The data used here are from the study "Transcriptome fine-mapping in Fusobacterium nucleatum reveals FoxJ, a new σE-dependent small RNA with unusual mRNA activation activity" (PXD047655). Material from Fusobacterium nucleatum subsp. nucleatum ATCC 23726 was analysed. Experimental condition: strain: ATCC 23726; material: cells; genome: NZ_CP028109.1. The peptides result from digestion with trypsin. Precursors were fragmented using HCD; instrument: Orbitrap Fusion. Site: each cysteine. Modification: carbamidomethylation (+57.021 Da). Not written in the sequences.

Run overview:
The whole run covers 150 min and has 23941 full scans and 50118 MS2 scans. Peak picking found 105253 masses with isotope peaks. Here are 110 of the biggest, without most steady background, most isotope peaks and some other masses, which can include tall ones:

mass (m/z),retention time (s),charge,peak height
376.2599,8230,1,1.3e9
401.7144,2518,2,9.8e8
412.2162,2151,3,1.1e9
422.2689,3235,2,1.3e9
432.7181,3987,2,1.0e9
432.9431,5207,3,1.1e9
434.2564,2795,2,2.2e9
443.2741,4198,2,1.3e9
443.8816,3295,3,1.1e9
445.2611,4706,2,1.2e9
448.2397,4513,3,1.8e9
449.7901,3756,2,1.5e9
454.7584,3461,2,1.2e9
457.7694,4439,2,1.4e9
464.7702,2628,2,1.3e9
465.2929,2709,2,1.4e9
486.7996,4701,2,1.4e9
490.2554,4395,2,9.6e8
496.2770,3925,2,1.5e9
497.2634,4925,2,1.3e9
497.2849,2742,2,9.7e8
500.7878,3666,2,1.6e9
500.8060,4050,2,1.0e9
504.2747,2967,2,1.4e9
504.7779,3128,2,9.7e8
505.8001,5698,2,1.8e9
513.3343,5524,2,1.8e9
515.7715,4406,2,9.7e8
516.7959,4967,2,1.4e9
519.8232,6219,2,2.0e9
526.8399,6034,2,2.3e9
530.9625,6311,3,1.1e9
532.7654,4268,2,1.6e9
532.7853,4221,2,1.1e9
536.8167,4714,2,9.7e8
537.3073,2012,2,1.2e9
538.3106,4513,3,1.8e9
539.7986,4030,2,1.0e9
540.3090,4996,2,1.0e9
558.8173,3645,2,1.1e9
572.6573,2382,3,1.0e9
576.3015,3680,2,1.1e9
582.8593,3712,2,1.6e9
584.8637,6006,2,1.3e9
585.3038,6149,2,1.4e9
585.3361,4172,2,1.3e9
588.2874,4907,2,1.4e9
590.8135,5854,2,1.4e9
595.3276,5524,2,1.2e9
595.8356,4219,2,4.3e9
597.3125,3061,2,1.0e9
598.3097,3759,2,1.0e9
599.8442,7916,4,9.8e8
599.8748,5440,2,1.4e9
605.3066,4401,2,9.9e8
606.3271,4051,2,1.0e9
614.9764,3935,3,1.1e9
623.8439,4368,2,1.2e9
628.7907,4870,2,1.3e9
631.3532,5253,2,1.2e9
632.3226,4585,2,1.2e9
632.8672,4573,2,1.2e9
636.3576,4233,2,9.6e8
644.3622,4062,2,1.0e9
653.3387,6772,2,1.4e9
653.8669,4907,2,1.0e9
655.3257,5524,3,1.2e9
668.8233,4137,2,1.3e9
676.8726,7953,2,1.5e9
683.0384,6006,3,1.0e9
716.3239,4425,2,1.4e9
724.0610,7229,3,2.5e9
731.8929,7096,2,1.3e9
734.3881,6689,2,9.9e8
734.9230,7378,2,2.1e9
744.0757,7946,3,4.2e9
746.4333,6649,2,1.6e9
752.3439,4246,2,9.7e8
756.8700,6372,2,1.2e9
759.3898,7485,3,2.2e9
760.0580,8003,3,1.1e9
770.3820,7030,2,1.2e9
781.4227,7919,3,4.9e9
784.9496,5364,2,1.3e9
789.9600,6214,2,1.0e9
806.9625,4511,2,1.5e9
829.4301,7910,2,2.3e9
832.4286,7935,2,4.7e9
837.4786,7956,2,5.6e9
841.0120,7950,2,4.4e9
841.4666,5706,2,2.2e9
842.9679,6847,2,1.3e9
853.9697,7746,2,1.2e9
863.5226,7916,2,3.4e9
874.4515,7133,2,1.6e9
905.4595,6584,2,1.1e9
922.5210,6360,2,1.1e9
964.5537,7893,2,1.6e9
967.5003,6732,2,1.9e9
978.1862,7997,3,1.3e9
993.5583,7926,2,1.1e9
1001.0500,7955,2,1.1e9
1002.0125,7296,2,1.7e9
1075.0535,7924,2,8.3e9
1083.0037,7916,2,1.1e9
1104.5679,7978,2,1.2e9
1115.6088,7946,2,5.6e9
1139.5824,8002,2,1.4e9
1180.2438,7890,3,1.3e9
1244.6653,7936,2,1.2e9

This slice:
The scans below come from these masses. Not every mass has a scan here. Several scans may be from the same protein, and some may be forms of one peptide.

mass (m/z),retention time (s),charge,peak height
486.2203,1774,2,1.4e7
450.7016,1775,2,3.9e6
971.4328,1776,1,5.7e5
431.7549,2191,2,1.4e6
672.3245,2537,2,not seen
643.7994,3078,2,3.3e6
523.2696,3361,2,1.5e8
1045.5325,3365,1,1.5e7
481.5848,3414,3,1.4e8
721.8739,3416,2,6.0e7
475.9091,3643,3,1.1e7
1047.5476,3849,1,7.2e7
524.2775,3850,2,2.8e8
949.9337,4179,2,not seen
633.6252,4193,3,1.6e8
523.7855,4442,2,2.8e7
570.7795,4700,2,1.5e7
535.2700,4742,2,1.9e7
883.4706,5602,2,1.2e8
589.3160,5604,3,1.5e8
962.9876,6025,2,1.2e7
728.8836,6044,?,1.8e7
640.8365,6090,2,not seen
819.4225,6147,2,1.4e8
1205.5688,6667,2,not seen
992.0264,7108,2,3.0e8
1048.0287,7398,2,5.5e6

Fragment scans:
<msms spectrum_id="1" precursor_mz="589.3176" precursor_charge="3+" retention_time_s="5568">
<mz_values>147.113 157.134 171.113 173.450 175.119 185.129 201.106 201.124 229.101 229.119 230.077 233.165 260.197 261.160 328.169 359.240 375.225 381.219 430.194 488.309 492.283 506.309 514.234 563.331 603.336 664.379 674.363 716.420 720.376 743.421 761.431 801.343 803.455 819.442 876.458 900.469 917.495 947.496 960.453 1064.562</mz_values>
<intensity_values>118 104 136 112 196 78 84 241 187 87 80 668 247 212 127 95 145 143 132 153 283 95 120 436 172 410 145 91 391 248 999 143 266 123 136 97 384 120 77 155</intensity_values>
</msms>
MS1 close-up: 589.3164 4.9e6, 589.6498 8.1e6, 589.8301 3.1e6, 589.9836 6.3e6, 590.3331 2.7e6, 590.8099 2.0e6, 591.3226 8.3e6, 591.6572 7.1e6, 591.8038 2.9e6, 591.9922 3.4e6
Marked peaks:
175.119: y1
359.240: y3
506.309: y4
563.331: y5
664.379: y6
761.431: y7
381.219: y7^2
876.458: y8
947.496: y9
492.283: b4
720.376: b6
819.442: b7
743.421: y7-H2O
157.134: int(LA-CO)
171.113: int(VA)
185.129: int(LA)
201.106: int(PM-CO)
201.124: int(VT)
229.101: int(PM)
233.165: int(FL-CO)
261.160: int(FL)
328.169: int(PMV)
514.234: int(PMVAD)
Putative IDs:
- KVTYPMVADPTGFLAR (confidence 0.99)
From: Alkyl hydroperoxide reductase C (ahpC, D5RDF0)

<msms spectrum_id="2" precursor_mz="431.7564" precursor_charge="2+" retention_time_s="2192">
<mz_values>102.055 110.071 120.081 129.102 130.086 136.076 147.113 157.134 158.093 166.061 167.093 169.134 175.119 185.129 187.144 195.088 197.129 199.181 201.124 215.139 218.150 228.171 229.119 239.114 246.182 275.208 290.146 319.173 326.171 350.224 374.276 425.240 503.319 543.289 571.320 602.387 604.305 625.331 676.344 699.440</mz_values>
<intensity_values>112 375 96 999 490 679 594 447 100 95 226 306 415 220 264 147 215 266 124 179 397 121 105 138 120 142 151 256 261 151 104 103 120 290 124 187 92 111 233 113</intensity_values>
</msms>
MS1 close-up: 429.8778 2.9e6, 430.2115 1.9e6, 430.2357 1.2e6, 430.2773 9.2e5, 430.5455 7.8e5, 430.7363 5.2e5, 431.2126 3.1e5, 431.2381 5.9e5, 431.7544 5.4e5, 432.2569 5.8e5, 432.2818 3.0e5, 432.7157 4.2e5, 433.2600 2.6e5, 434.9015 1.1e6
Marked peaks:
147.113: y1
275.208: y2
374.276: y3
503.319: y4
602.387: y5
699.440: y6
350.224: y6^2
129.102: y1-H2O
130.086: y1-NH3
326.171: int(PVE)
425.240: int(PVEV)
102.055: imm(E)
136.076: imm(Y)
Putative IDs:
- YPVEVKK (confidence 0.99)
From: Phosphoglycerate mutase family protein (HMPREF0397_1587, D5REF2)

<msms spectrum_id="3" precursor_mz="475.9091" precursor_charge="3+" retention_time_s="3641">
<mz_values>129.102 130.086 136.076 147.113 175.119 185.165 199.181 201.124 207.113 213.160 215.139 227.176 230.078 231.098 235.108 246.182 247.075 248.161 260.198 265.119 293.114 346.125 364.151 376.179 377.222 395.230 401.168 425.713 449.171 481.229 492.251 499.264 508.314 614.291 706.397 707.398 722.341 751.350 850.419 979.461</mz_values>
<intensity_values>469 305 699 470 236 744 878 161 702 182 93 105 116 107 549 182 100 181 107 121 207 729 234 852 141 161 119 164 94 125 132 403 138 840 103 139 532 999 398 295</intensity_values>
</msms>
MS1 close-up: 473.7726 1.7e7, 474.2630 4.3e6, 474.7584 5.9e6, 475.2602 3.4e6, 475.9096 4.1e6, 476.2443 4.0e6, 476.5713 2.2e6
Marked peaks:
175.119: y1
499.264: y5
614.291: y6
751.350: y7
376.179: y7^2
850.419: y8
425.713: y8^2
979.461: y9
213.160: b2
481.229: y9-H2O^2
185.165: a2
207.113: int(AY-CO)
235.108: int(AY)
265.119: int(YE-CO)
293.114: int(YE)
364.151: int(AYE)
136.076: imm(Y)
Putative IDs:
- IVAYEVHDN(-17.03)GIGR (confidence 0.70)
From: Alkyl hydroperoxide reductase C (ahpC, D5RDF0), if the peptide is right

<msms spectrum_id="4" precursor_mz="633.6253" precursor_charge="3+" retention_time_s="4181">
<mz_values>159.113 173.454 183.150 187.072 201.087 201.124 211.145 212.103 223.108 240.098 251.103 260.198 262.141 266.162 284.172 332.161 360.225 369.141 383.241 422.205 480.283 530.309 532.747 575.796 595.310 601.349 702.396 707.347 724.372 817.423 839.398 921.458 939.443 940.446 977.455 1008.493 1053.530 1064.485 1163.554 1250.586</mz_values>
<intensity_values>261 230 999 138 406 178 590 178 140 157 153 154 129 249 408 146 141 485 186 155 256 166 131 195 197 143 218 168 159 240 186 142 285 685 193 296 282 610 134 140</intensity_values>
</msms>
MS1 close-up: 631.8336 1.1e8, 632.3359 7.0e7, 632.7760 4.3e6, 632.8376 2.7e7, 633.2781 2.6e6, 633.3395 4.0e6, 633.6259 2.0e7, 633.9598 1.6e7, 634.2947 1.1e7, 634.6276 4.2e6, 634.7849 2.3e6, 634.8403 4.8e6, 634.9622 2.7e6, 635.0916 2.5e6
Marked peaks:
284.172: y2
383.241: y3
530.309: y4
601.349: y5
702.396: y6
817.423: y7
977.455: y8
1064.485: y9
532.747: y9^2
1163.554: y10
1250.586: y11
187.072: b2
266.162: y2-H2O
240.098: b3-H2O
369.141: b4-H2O
Putative IDs:
- EGAEVYSVSCDTAFVHK (confidence 0.99)
From: Alkyl hydroperoxide reductase C (ahpC, D5RDF0)

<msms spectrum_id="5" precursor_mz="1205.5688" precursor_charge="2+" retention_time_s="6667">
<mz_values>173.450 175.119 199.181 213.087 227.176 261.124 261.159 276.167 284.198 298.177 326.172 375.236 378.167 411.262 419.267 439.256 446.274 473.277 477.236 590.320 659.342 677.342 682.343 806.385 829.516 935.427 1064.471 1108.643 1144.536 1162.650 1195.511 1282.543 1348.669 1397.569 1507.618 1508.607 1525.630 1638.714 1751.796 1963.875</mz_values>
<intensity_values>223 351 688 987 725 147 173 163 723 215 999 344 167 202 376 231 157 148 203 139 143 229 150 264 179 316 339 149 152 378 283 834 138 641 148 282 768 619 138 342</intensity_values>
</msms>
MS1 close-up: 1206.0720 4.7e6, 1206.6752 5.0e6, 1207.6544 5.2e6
Marked peaks:
175.119: y1
276.167: y2
375.236: y3
446.274: y4
677.342: y6
806.385: y7
935.427: y8
1064.471: y9
1195.511: y10
1282.543: y11
1397.569: y12
1525.630: y13
1638.714: y14
1751.796: y15
1963.875: y17
227.176: b2
284.198: b3
659.342: b6
1507.618: y13-H2O
1508.607: y13-NH3
199.181: a2
213.087: int(PD)
261.124: int(YP)
326.172: int(PDI)
439.256: int(PDII)
682.343: int(PDIIQD)
Putative IDs:
- LLGYPDIIQDSMEEECAAVTR (confidence 0.99)
From: DUF1963 domain-containing protein (HMPREF0397_0534, D5RBE9)

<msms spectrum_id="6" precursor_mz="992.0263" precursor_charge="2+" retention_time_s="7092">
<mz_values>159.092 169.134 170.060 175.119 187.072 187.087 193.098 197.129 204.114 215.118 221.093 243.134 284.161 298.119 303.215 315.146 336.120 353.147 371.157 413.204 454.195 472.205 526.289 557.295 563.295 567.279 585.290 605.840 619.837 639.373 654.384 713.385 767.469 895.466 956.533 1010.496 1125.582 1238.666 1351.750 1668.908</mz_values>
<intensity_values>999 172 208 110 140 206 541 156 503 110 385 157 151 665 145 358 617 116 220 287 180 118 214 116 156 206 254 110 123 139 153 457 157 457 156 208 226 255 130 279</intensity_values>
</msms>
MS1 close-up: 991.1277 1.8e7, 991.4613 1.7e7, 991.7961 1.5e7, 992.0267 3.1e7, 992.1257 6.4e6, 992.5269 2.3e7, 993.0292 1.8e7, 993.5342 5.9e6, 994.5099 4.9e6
Marked peaks:
956.533: y9
1668.908: y16
315.146: b2
243.134: y2-H2O
298.119: b2-NH3
1010.496: b9-NH3
371.157: int(PGSE)
413.204: int(PSLD)
472.205: int(PGSET)
526.289: int(PSLDL)
585.290: int(PGSETL)
639.373: int(PSLDLI)
159.092: imm(W)
Putative IDs:
- WQPGSETLKPSLDLIGEL (confidence 0.60)
From: Alkyl hydroperoxide reductase C (ahpC, D5RDF0), if the peptide is right

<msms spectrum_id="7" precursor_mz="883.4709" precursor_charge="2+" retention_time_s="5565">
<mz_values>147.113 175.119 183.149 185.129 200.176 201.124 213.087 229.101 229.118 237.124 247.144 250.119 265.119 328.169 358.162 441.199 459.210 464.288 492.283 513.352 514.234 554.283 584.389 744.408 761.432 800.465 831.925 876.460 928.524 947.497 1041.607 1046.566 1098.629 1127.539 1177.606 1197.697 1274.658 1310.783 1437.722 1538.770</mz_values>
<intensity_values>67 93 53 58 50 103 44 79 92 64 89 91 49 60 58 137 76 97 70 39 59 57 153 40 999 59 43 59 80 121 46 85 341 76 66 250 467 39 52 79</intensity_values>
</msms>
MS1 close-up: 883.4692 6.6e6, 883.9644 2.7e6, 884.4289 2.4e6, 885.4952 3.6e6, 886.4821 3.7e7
The same neutral mass as scan 1, in a different charge state and at about the same time. Recurring here: scan 1's b4, y1, y7, y8 and y9.
Marked peaks:
175.119: y1
761.432: y7
876.460: y8
947.497: y9
1046.566: y10
1177.606: y11
1274.658: y12
1437.722: y13
1538.770: y14
492.283: b4
744.408: y7-NH3
200.176: a2
464.288: a4
185.129: int(LA)
201.124: int(VT)
213.087: int(DP)
229.101: int(PM)
237.124: int(TY-CO)
265.119: int(TY)
328.169: int(PMV)
514.234: int(PMVAD)
Putative IDs:
- KVTYPMVADPTGFLAR (confidence 0.99)
From: Alkyl hydroperoxide reductase C (ahpC, D5RDF0)

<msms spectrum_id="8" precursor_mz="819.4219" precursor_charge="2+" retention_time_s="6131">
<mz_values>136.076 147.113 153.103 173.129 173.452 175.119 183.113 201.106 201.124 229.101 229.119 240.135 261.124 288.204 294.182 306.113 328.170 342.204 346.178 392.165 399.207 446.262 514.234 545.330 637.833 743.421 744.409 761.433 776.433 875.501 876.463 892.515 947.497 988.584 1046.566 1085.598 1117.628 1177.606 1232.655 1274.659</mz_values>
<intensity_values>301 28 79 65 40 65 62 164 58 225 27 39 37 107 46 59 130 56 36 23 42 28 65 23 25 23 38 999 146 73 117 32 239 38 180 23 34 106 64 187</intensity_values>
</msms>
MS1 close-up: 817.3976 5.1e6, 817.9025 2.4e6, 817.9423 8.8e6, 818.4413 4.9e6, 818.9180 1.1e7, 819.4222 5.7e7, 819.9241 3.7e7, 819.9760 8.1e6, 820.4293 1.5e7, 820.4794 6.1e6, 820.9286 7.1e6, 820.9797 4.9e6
Against scan 7, the neutral mass is about 128.10 Da lighter. Shared peaks include that scan's y1, y7, y8, y9, y10, y11 and y12.
Marked peaks:
175.119: y1
761.433: y7
876.463: y8
947.497: y9
1046.566: y10
1177.606: y11
1274.659: y12
637.833: y12^2
201.124: b2
743.421: y7-H2O
744.409: y7-NH3
183.113: b2-H2O
346.178: b3-H2O
173.129: a2
201.106: int(PM-CO)
229.101: int(PM)
261.124: int(YP)
328.170: int(PMV)
392.165: int(YPM)
399.207: int(PMVA)
514.234: int(PMVAD)
136.076: imm(Y)
Putative IDs:
- VTYPMVADPTGFLAR (confidence 0.99)
From: Alkyl hydroperoxide reductase C (ahpC, D5RDF0)

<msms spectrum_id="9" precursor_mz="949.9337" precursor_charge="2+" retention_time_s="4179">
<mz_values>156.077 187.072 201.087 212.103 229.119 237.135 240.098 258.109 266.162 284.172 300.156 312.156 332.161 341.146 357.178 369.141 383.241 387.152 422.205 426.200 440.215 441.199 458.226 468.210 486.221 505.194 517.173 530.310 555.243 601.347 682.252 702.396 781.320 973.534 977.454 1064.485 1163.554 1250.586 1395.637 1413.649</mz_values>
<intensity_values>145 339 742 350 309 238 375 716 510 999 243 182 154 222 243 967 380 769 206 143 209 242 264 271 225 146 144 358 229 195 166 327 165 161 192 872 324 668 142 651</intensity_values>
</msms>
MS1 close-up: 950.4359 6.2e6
Same neutral mass as scan 4, at another charge and at about the same time. Recurring here: scan 4's y3, y4, y5, y6, y8, y9, y10 and y11.
Marked peaks:
284.172: y2
383.241: y3
530.310: y4
601.347: y5
702.396: y6
977.454: y8
1064.485: y9
1163.554: y10
1250.586: y11
1413.649: y12
187.072: b2
258.109: b3
387.152: b4
486.221: b5
266.162: y2-H2O
1395.637: y12-H2O
240.098: b3-H2O
369.141: b4-H2O
468.210: b5-H2O
458.226: a5
201.087: int(AE)
229.119: int(EV)
237.135: int(VH)
300.156: int(AEV)
357.178: int(GAEV)
Putative IDs:
- EGAEVYSVSCDTAFVHK (confidence 0.99)
From: Alkyl hydroperoxide reductase C (ahpC, D5RDF0)

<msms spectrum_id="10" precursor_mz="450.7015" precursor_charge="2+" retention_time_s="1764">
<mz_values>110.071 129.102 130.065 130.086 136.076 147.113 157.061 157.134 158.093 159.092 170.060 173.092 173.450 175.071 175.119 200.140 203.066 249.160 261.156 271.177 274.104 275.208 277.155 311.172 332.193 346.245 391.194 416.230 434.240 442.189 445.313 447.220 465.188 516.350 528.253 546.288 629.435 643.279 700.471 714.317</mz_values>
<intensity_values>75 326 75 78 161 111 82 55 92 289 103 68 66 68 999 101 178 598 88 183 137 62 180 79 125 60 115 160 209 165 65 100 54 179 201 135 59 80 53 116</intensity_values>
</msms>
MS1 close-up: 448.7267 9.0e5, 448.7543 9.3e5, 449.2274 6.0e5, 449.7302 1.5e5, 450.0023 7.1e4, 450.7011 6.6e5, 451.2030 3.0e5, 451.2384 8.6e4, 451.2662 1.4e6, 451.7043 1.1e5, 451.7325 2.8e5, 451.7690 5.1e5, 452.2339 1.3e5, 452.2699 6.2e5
Marked peaks:
175.119: y1
391.194: y3
528.253: y4
643.279: y5
714.317: y6
158.093: y1-NH3
442.189: p-NH3^2
110.071: imm(H)
159.092: imm(W)
Putative IDs:
- WADHSER (confidence 0.99)
From: Alkyl hydroperoxide reductase C (ahpC, D5RDF0)

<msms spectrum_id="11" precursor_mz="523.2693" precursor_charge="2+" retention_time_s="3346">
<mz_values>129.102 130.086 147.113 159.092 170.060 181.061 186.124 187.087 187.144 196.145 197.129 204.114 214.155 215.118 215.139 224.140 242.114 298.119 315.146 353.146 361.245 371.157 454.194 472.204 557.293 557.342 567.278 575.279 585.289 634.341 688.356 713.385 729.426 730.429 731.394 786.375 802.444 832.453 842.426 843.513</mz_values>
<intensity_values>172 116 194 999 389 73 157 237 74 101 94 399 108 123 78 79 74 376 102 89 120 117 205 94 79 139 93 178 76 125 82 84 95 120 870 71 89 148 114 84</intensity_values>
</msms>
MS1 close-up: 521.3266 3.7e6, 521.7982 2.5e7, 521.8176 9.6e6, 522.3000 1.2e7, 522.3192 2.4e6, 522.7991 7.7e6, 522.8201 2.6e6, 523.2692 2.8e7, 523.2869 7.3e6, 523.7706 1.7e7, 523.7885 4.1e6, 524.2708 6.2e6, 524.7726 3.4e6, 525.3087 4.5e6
Marked peaks:
147.113: y1
361.245: y3
634.341: y6
731.394: y7
315.146: b2
129.102: y1-H2O
130.086: y1-NH3
713.385: y7-H2O
842.426: y8-NH3
298.119: b2-NH3
187.144: int(TL-CO)
197.129: int(TL-H2O)
215.139: int(TL)
242.114: int(PGS)
371.157: int(PGSE)
472.204: int(PGSET)
585.289: int(PGSETL)
159.092: imm(W)
Putative IDs:
- WQPGSETLK (confidence 0.99)
From: Alkyl hydroperoxide reductase C (ahpC, D5RDF0)

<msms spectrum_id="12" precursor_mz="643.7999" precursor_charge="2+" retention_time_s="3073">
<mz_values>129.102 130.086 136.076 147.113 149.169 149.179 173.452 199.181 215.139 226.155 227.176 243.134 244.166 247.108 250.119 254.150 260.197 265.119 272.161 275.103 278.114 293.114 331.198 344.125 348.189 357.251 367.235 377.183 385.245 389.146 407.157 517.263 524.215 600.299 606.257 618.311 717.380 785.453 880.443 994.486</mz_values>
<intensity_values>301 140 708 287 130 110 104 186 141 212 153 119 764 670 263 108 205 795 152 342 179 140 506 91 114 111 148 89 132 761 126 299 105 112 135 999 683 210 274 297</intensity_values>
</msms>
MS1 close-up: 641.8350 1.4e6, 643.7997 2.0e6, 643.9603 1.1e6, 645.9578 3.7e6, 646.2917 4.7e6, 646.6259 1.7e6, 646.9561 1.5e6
Marked peaks:
147.113: y1
244.166: y2
331.198: y3
517.263: y5
618.311: y6
717.380: y7
880.443: y8
994.486: y9
293.114: b2
407.157: b3
129.102: y1-H2O
130.086: y1-NH3
226.155: y2-H2O
600.299: y6-H2O
275.103: b2-H2O
389.146: b3-H2O
265.119: a2
250.119: int(YN-CO)
278.114: int(YN)
377.183: int(NYV)
136.076: imm(Y)
Putative IDs:
- EYNYVTGESPK (confidence 0.99)
From: Phosphoglycerate mutase family protein (HMPREF0397_1587, D5REF2)

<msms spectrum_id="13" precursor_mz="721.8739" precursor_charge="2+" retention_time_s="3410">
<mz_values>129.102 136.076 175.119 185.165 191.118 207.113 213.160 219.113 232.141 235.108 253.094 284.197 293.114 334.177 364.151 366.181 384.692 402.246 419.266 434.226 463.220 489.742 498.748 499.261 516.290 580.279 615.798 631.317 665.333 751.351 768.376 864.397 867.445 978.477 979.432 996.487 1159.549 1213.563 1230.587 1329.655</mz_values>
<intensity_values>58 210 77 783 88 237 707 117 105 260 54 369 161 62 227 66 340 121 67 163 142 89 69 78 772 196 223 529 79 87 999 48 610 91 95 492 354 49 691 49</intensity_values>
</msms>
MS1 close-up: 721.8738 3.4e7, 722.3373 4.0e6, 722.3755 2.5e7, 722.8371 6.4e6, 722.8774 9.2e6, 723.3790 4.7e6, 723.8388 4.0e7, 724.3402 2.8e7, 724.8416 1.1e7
Marked peaks:
175.119: y1
232.141: y2
402.246: y4
516.290: y5
631.317: y6
768.376: y7
384.692: y7^2
867.445: y8
434.226: y8^2
996.487: y9
498.748: y9^2
1159.549: y10
580.279: y10^2
1230.587: y11
615.798: y11^2
1329.655: y12
665.333: y12^2
213.160: b2
284.197: b3
499.261: y5-NH3
751.351: y7-NH3
978.477: y9-H2O
489.742: y9-H2O^2
1213.563: y11-NH3
185.165: a2
207.113: int(AY-CO)
235.108: int(AY)
253.094: int(HD)
293.114: int(YE)
334.177: int(VAY)
364.151: int(AYE)
366.181: int(EVH)
463.220: int(VAYE)
136.076: imm(Y)
Putative IDs:
- IVAYEVHDNGIGR (confidence 0.99)
From: Alkyl hydroperoxide reductase C (ahpC, D5RDF0)

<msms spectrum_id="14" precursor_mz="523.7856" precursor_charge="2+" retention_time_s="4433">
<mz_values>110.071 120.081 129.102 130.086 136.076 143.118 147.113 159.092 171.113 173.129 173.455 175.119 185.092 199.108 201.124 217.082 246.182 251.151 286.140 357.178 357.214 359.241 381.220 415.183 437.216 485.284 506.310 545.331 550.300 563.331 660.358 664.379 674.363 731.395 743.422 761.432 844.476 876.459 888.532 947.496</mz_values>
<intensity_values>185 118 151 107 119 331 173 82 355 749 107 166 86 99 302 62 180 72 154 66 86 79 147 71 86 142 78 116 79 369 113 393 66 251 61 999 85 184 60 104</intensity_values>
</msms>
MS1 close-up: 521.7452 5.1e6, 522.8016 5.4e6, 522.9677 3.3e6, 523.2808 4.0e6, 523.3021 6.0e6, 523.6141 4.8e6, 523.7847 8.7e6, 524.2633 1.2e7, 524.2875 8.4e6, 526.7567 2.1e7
Compared with scan 8, the neutral mass is about 591.27 Da lighter. Shared peaks include scan 8's y1, y7, y8 and y9.
Marked peaks:
175.119: y1
359.241: y3
506.310: y4
563.331: y5
664.379: y6
761.432: y7
381.220: y7^2
876.459: y8
947.496: y9
171.113: b2
286.140: b3
743.422: y7-H2O
143.118: a2
199.108: int(PT)
120.081: imm(F)
Putative IDs:
- VADPTGFLAR (confidence 0.99)
From: Alkyl hydroperoxide reductase C (ahpC, D5RDF0)

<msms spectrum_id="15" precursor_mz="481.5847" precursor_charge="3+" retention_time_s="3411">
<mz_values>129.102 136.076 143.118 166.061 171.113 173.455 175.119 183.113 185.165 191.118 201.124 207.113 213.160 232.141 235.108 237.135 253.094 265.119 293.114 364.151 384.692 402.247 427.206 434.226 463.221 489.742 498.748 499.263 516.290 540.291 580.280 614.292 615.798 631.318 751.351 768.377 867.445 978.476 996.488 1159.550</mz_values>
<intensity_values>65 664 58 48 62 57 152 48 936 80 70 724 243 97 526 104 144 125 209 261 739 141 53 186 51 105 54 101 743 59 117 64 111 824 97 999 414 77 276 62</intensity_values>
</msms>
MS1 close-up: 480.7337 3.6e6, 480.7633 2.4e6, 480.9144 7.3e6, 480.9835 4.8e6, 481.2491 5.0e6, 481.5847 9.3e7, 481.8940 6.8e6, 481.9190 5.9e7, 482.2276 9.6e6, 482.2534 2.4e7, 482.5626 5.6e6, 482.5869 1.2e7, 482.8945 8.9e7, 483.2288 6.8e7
Same neutral mass as scan 13, in a different charge state and at about the same time. Recurring here: that scan's y7^2, y8, y8^2, y9, y9^2, y10, y10^2 and y11^2.
Marked peaks:
175.119: y1
232.141: y2
402.247: y4
516.290: y5
631.318: y6
768.377: y7
384.692: y7^2
867.445: y8
434.226: y8^2
996.488: y9
498.748: y9^2
1159.550: y10
580.280: y10^2
615.798: y11^2
213.160: b2
499.263: y5-NH3
614.292: y6-NH3
751.351: y7-NH3
978.476: y9-H2O
489.742: y9-H2O^2
185.165: a2
143.118: int(VA-CO)
171.113: int(VA)
207.113: int(AY-CO)
235.108: int(AY)
237.135: int(VH)
253.094: int(HD)
265.119: int(YE-CO)
293.114: int(YE)
364.151: int(AYE)
463.221: int(VAYE)
136.076: imm(Y)
Putative IDs:
- IVAYEVHDNGIGR (confidence 0.99)
From: Alkyl hydroperoxide reductase C (ahpC, D5RDF0)

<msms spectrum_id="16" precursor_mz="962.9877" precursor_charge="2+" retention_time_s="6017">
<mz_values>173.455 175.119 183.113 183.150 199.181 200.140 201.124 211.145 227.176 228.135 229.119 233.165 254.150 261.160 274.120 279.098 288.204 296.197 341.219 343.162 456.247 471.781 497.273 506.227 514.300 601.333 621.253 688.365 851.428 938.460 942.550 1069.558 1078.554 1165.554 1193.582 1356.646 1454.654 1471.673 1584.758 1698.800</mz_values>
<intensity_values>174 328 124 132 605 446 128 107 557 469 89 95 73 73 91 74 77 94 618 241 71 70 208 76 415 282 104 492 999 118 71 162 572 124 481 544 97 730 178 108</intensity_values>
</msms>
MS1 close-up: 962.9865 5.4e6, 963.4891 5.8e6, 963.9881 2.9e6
Marked peaks:
175.119: y1
514.300: y4
601.333: y5
688.365: y6
851.428: y7
1078.554: y9
1193.582: y10
1356.646: y11
1471.673: y12
1584.758: y13
1698.800: y14
227.176: b2
341.219: b3
497.273: y4-NH3
1454.654: y12-NH3
199.181: a2
183.150: int(PL-CO)
200.140: int(LN-CO)
201.124: int(ID-CO)
211.145: int(PL)
228.135: int(LN)
229.119: int(ID)
279.098: int(DY)
343.162: int(NID)
456.247: int(LNID)
506.227: int(NIDY)
Putative IDs:
- LLNIDYDNIYSSPLER (confidence 0.99)
From: Phosphoglycerate mutase family protein (HMPREF0397_1587, D5REF2)

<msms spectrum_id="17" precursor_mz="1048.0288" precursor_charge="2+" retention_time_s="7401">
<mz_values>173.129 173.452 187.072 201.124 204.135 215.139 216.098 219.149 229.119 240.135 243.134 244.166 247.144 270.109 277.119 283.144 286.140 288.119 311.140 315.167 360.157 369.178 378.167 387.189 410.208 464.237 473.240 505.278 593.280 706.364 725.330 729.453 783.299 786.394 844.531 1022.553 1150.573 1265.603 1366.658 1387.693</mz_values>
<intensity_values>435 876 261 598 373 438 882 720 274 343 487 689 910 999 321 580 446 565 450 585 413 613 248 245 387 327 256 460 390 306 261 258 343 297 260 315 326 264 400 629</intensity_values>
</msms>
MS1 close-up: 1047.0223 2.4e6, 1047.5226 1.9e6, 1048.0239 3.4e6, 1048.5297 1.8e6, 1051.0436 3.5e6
Marked peaks:
244.166: y2
505.278: y4
247.144: b2
410.208: b3
219.149: a2
Putative IDs:
- VFYFENTTNFTLINFPK (confidence 0.90)
From: DUF1963 domain-containing protein (HMPREF0397_0534, D5RBE9)
Probably mixed in: DATVLEVTDGCLLIETSEK [z=2] - b2 187.072, b3 288.119, b4 387.189, y4 464.237, y5 593.280, y6 706.364

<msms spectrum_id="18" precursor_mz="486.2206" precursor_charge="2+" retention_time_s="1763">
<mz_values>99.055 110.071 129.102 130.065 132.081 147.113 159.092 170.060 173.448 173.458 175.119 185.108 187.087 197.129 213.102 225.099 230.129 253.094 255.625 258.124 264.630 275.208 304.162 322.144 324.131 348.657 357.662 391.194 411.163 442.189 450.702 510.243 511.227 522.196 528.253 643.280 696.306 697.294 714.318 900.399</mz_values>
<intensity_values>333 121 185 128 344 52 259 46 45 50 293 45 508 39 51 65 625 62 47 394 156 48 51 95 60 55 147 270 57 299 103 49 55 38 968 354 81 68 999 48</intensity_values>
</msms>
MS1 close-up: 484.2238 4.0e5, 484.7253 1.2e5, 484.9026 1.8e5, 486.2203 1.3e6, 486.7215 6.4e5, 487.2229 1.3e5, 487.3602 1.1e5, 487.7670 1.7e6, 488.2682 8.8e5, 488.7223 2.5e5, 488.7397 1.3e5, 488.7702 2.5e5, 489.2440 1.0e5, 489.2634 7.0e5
Relative to scan 10, this peptide measures about 71.04 Da heavier. The two peak together, so the shorter may have broken off the longer in the ion source. Shared peaks include that scan's y1, y3, y4, y5 and y6.
Marked peaks:
175.119: y1
304.162: y2
391.194: y3
528.253: y4
264.630: y4^2
643.280: y5
322.144: y5^2
714.318: y6
357.662: y6^2
900.399: y7
450.702: y7^2
258.124: b2
510.243: y4-H2O
511.227: y4-NH3
255.625: y4-H2O^2
696.306: y6-H2O
697.294: y6-NH3
348.657: y6-H2O^2
442.189: y7-NH3^2
230.129: a2
225.099: int(HS)
253.094: int(DH)
324.131: int(ADH)
411.163: int(ADHS)
110.071: imm(H)
159.092: imm(W)
Putative IDs:
- AWADHSER (confidence 0.99)
From: Alkyl hydroperoxide reductase C (ahpC, D5RDF0)

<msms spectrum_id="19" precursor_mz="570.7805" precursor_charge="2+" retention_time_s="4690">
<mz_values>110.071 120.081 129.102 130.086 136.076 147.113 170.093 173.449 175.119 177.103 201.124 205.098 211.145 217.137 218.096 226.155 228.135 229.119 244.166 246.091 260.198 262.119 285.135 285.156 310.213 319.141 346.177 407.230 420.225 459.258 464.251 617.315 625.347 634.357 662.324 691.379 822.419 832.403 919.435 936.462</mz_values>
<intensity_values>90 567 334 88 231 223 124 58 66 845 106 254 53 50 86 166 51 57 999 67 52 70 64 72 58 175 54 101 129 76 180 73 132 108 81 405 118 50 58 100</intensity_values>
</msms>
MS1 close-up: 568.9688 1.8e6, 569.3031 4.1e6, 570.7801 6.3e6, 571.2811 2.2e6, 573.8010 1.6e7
Marked peaks:
147.113: y1
244.166: y2
407.230: y3
464.251: y4
634.357: y6
691.379: y7
822.419: y8
936.462: y9
205.098: b2
319.141: b3
129.102: y1-H2O
130.086: y1-NH3
226.155: y2-H2O
919.435: y9-NH3
177.103: a2
218.096: int(NM-CO)
228.135: int(GGI)
246.091: int(NM)
262.119: int(FN)
285.156: int(GGIG)
120.081: imm(F)
136.076: imm(Y)
Putative IDs:
- GFNMGGIGYPK (confidence 0.99)
From: DUF1963 domain-containing protein (HMPREF0397_0534, D5RBE9)

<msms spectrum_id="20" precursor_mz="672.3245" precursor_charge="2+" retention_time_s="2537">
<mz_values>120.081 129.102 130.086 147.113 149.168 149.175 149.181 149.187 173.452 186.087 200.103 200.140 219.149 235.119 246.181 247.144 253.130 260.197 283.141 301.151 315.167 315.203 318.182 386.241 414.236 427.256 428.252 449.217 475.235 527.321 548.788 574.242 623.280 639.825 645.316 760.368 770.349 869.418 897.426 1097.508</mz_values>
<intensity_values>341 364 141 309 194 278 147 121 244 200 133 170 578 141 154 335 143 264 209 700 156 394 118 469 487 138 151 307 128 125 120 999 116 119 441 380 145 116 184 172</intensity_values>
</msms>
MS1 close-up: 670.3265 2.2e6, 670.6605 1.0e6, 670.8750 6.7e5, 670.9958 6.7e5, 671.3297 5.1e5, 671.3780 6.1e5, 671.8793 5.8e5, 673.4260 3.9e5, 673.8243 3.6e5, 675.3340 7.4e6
Marked peaks:
147.113: y1
315.203: y3
475.235: y4
760.368: y7
897.426: y8
449.217: y8^2
1097.508: y10
247.144: b2
318.182: b3
770.349: b7
869.418: b8
129.102: y1-H2O
130.086: y1-NH3
200.140: y2-H2O
219.149: a2
120.081: imm(F)
Putative IDs:
- FVAEHGEVCPAK (confidence 0.99)
From: Alkyl hydroperoxide reductase C (ahpC, D5RDF0)

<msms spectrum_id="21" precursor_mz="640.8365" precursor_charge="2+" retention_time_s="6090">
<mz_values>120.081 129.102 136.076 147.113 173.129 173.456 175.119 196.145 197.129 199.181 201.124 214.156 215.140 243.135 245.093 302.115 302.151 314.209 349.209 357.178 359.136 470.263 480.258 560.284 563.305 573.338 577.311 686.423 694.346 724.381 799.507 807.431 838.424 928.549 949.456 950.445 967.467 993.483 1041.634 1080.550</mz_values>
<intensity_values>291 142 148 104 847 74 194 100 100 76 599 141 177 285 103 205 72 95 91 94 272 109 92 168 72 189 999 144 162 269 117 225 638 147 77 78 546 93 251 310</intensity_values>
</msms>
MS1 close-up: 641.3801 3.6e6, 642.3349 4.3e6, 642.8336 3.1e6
Marked peaks:
175.119: y1
480.258: y4
577.311: y5
724.381: y6
838.424: y7
967.467: y8
1080.550: y9
201.124: b2
314.209: b3
560.284: y5-NH3
949.456: y8-H2O
950.445: y8-NH3
173.129: a2
215.140: int(LE-CO)
243.135: int(LE)
302.151: int(FPG)
357.178: int(LEN)
470.263: int(LLEN)
120.081: imm(F)
Putative IDs:
- SLLENFPGFTR (confidence 0.99)
From: Transcriptional regulator, PadR family (HMPREF0397_0766, D5RC31)

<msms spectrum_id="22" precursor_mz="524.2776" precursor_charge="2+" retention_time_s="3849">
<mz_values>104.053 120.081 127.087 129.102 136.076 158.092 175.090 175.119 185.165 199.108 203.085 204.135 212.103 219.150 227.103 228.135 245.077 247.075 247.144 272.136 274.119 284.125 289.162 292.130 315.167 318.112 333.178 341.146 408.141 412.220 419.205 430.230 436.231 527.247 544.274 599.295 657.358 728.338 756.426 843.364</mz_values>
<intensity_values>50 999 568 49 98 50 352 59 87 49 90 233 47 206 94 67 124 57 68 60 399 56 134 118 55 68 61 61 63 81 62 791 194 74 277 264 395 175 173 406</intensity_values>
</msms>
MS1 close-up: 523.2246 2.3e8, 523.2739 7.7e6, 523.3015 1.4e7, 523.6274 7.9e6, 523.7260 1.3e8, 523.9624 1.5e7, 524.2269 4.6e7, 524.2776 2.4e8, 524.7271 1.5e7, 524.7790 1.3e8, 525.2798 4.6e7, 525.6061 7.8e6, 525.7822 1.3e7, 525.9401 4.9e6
Marked peaks:
204.135: y2
333.178: y3
430.230: y4
544.274: y5
657.358: y6
756.426: y7
292.130: b3
129.102: y1-H2O
315.167: y3-H2O
412.220: y4-H2O
527.247: y5-NH3
274.119: b3-H2O
199.108: int(PE-CO)
212.103: int(NP)
219.150: int(FV-CO)
227.103: int(PE)
228.135: int(IN)
247.144: int(FV)
284.125: int(PEG)
341.146: int(NPE)
120.081: imm(F)
Putative IDs:
- GSFVINPEGK (confidence 0.99)
From: Alkyl hydroperoxide reductase C (ahpC, D5RDF0)
Probably mixed in: AMDEYFGGR [z=2] - y1 175.119, b2 203.085, y3 289.162, b3 318.112, y4 436.231, y5 599.295, y6 728.338, y7 843.364

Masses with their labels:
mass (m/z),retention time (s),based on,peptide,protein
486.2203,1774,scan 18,AWADHSER,ahpC
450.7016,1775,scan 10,WADHSER,ahpC
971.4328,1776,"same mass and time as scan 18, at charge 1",AWADHSER,ahpC
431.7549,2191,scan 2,YPVEVKK,Phosphoglycerate mutase family protein (D5REF2)
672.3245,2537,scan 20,FVAEHGEVCPAK,ahpC
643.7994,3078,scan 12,EYNYVTGESPK,Phosphoglycerate mutase family protein (D5REF2)
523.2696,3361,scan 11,WQPGSETLK,ahpC
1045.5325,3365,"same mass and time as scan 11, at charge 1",WQPGSETLK,ahpC
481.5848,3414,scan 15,IVAYEVHDNGIGR,ahpC
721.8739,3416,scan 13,IVAYEVHDNGIGR,ahpC
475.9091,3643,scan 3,IVAYEVHDN(-17.03)GIGR (uncertain),"ahpC, if the peptide is right"
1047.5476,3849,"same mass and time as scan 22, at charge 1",GSFVINPEGK,ahpC
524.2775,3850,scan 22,GSFVINPEGK,ahpC
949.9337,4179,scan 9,EGAEVYSVSCDTAFVHK,ahpC
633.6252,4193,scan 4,EGAEVYSVSCDTAFVHK,ahpC
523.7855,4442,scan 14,VADPTGFLAR,ahpC
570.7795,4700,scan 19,GFNMGGIGYPK,DUF1963 domain-containing protein (D5RBE9)
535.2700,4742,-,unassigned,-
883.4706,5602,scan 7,KVTYPMVADPTGFLAR,ahpC
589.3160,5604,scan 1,KVTYPMVADPTGFLAR,ahpC
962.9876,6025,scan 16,LLNIDYDNIYSSPLER,Phosphoglycerate mutase family protein (D5REF2)
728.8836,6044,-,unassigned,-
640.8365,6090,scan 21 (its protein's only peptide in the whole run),SLLENFPGFTR,"Transcriptional regulator, PadR family (D5RC31) (rests on one peptide)"
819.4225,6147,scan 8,VTYPMVADPTGFLAR,ahpC
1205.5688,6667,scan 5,LLGYPDIIQDSMEEECAAVTR,DUF1963 domain-containing protein (D5RBE9)
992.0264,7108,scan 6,WQPGSETLKPSLDLIGEL (uncertain),"ahpC, if the peptide is right"
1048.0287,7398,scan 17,VFYFENTTNFTLINFPK,DUF1963 domain-containing protein (D5RBE9)

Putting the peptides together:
- Scans 1, 4, 7, 8, 9, 10, 11, 13, 14, 15, 18, 20 and 22: 10 peptides of Alkyl hydroperoxide reductase C (ahpC, D5RDF0). These scans cover residues 66-90, 93-108, 123-145 and 159-179 of its 188 residues. Scans 3 and 6 may belong here too.
- Scans 2, 12 and 16: 3 peptides of Phosphoglycerate mutase family protein (HMPREF0397_1587, D5REF2). These scans cover residues 43-58, 99-105 and 112-122 of its 191 residues.
- Scans 5, 17 and 19: 3 peptides of DUF1963 domain-containing protein (HMPREF0397_0534, D5RBE9). These scans cover residues 106-122 and 196-227 of its 288 residues.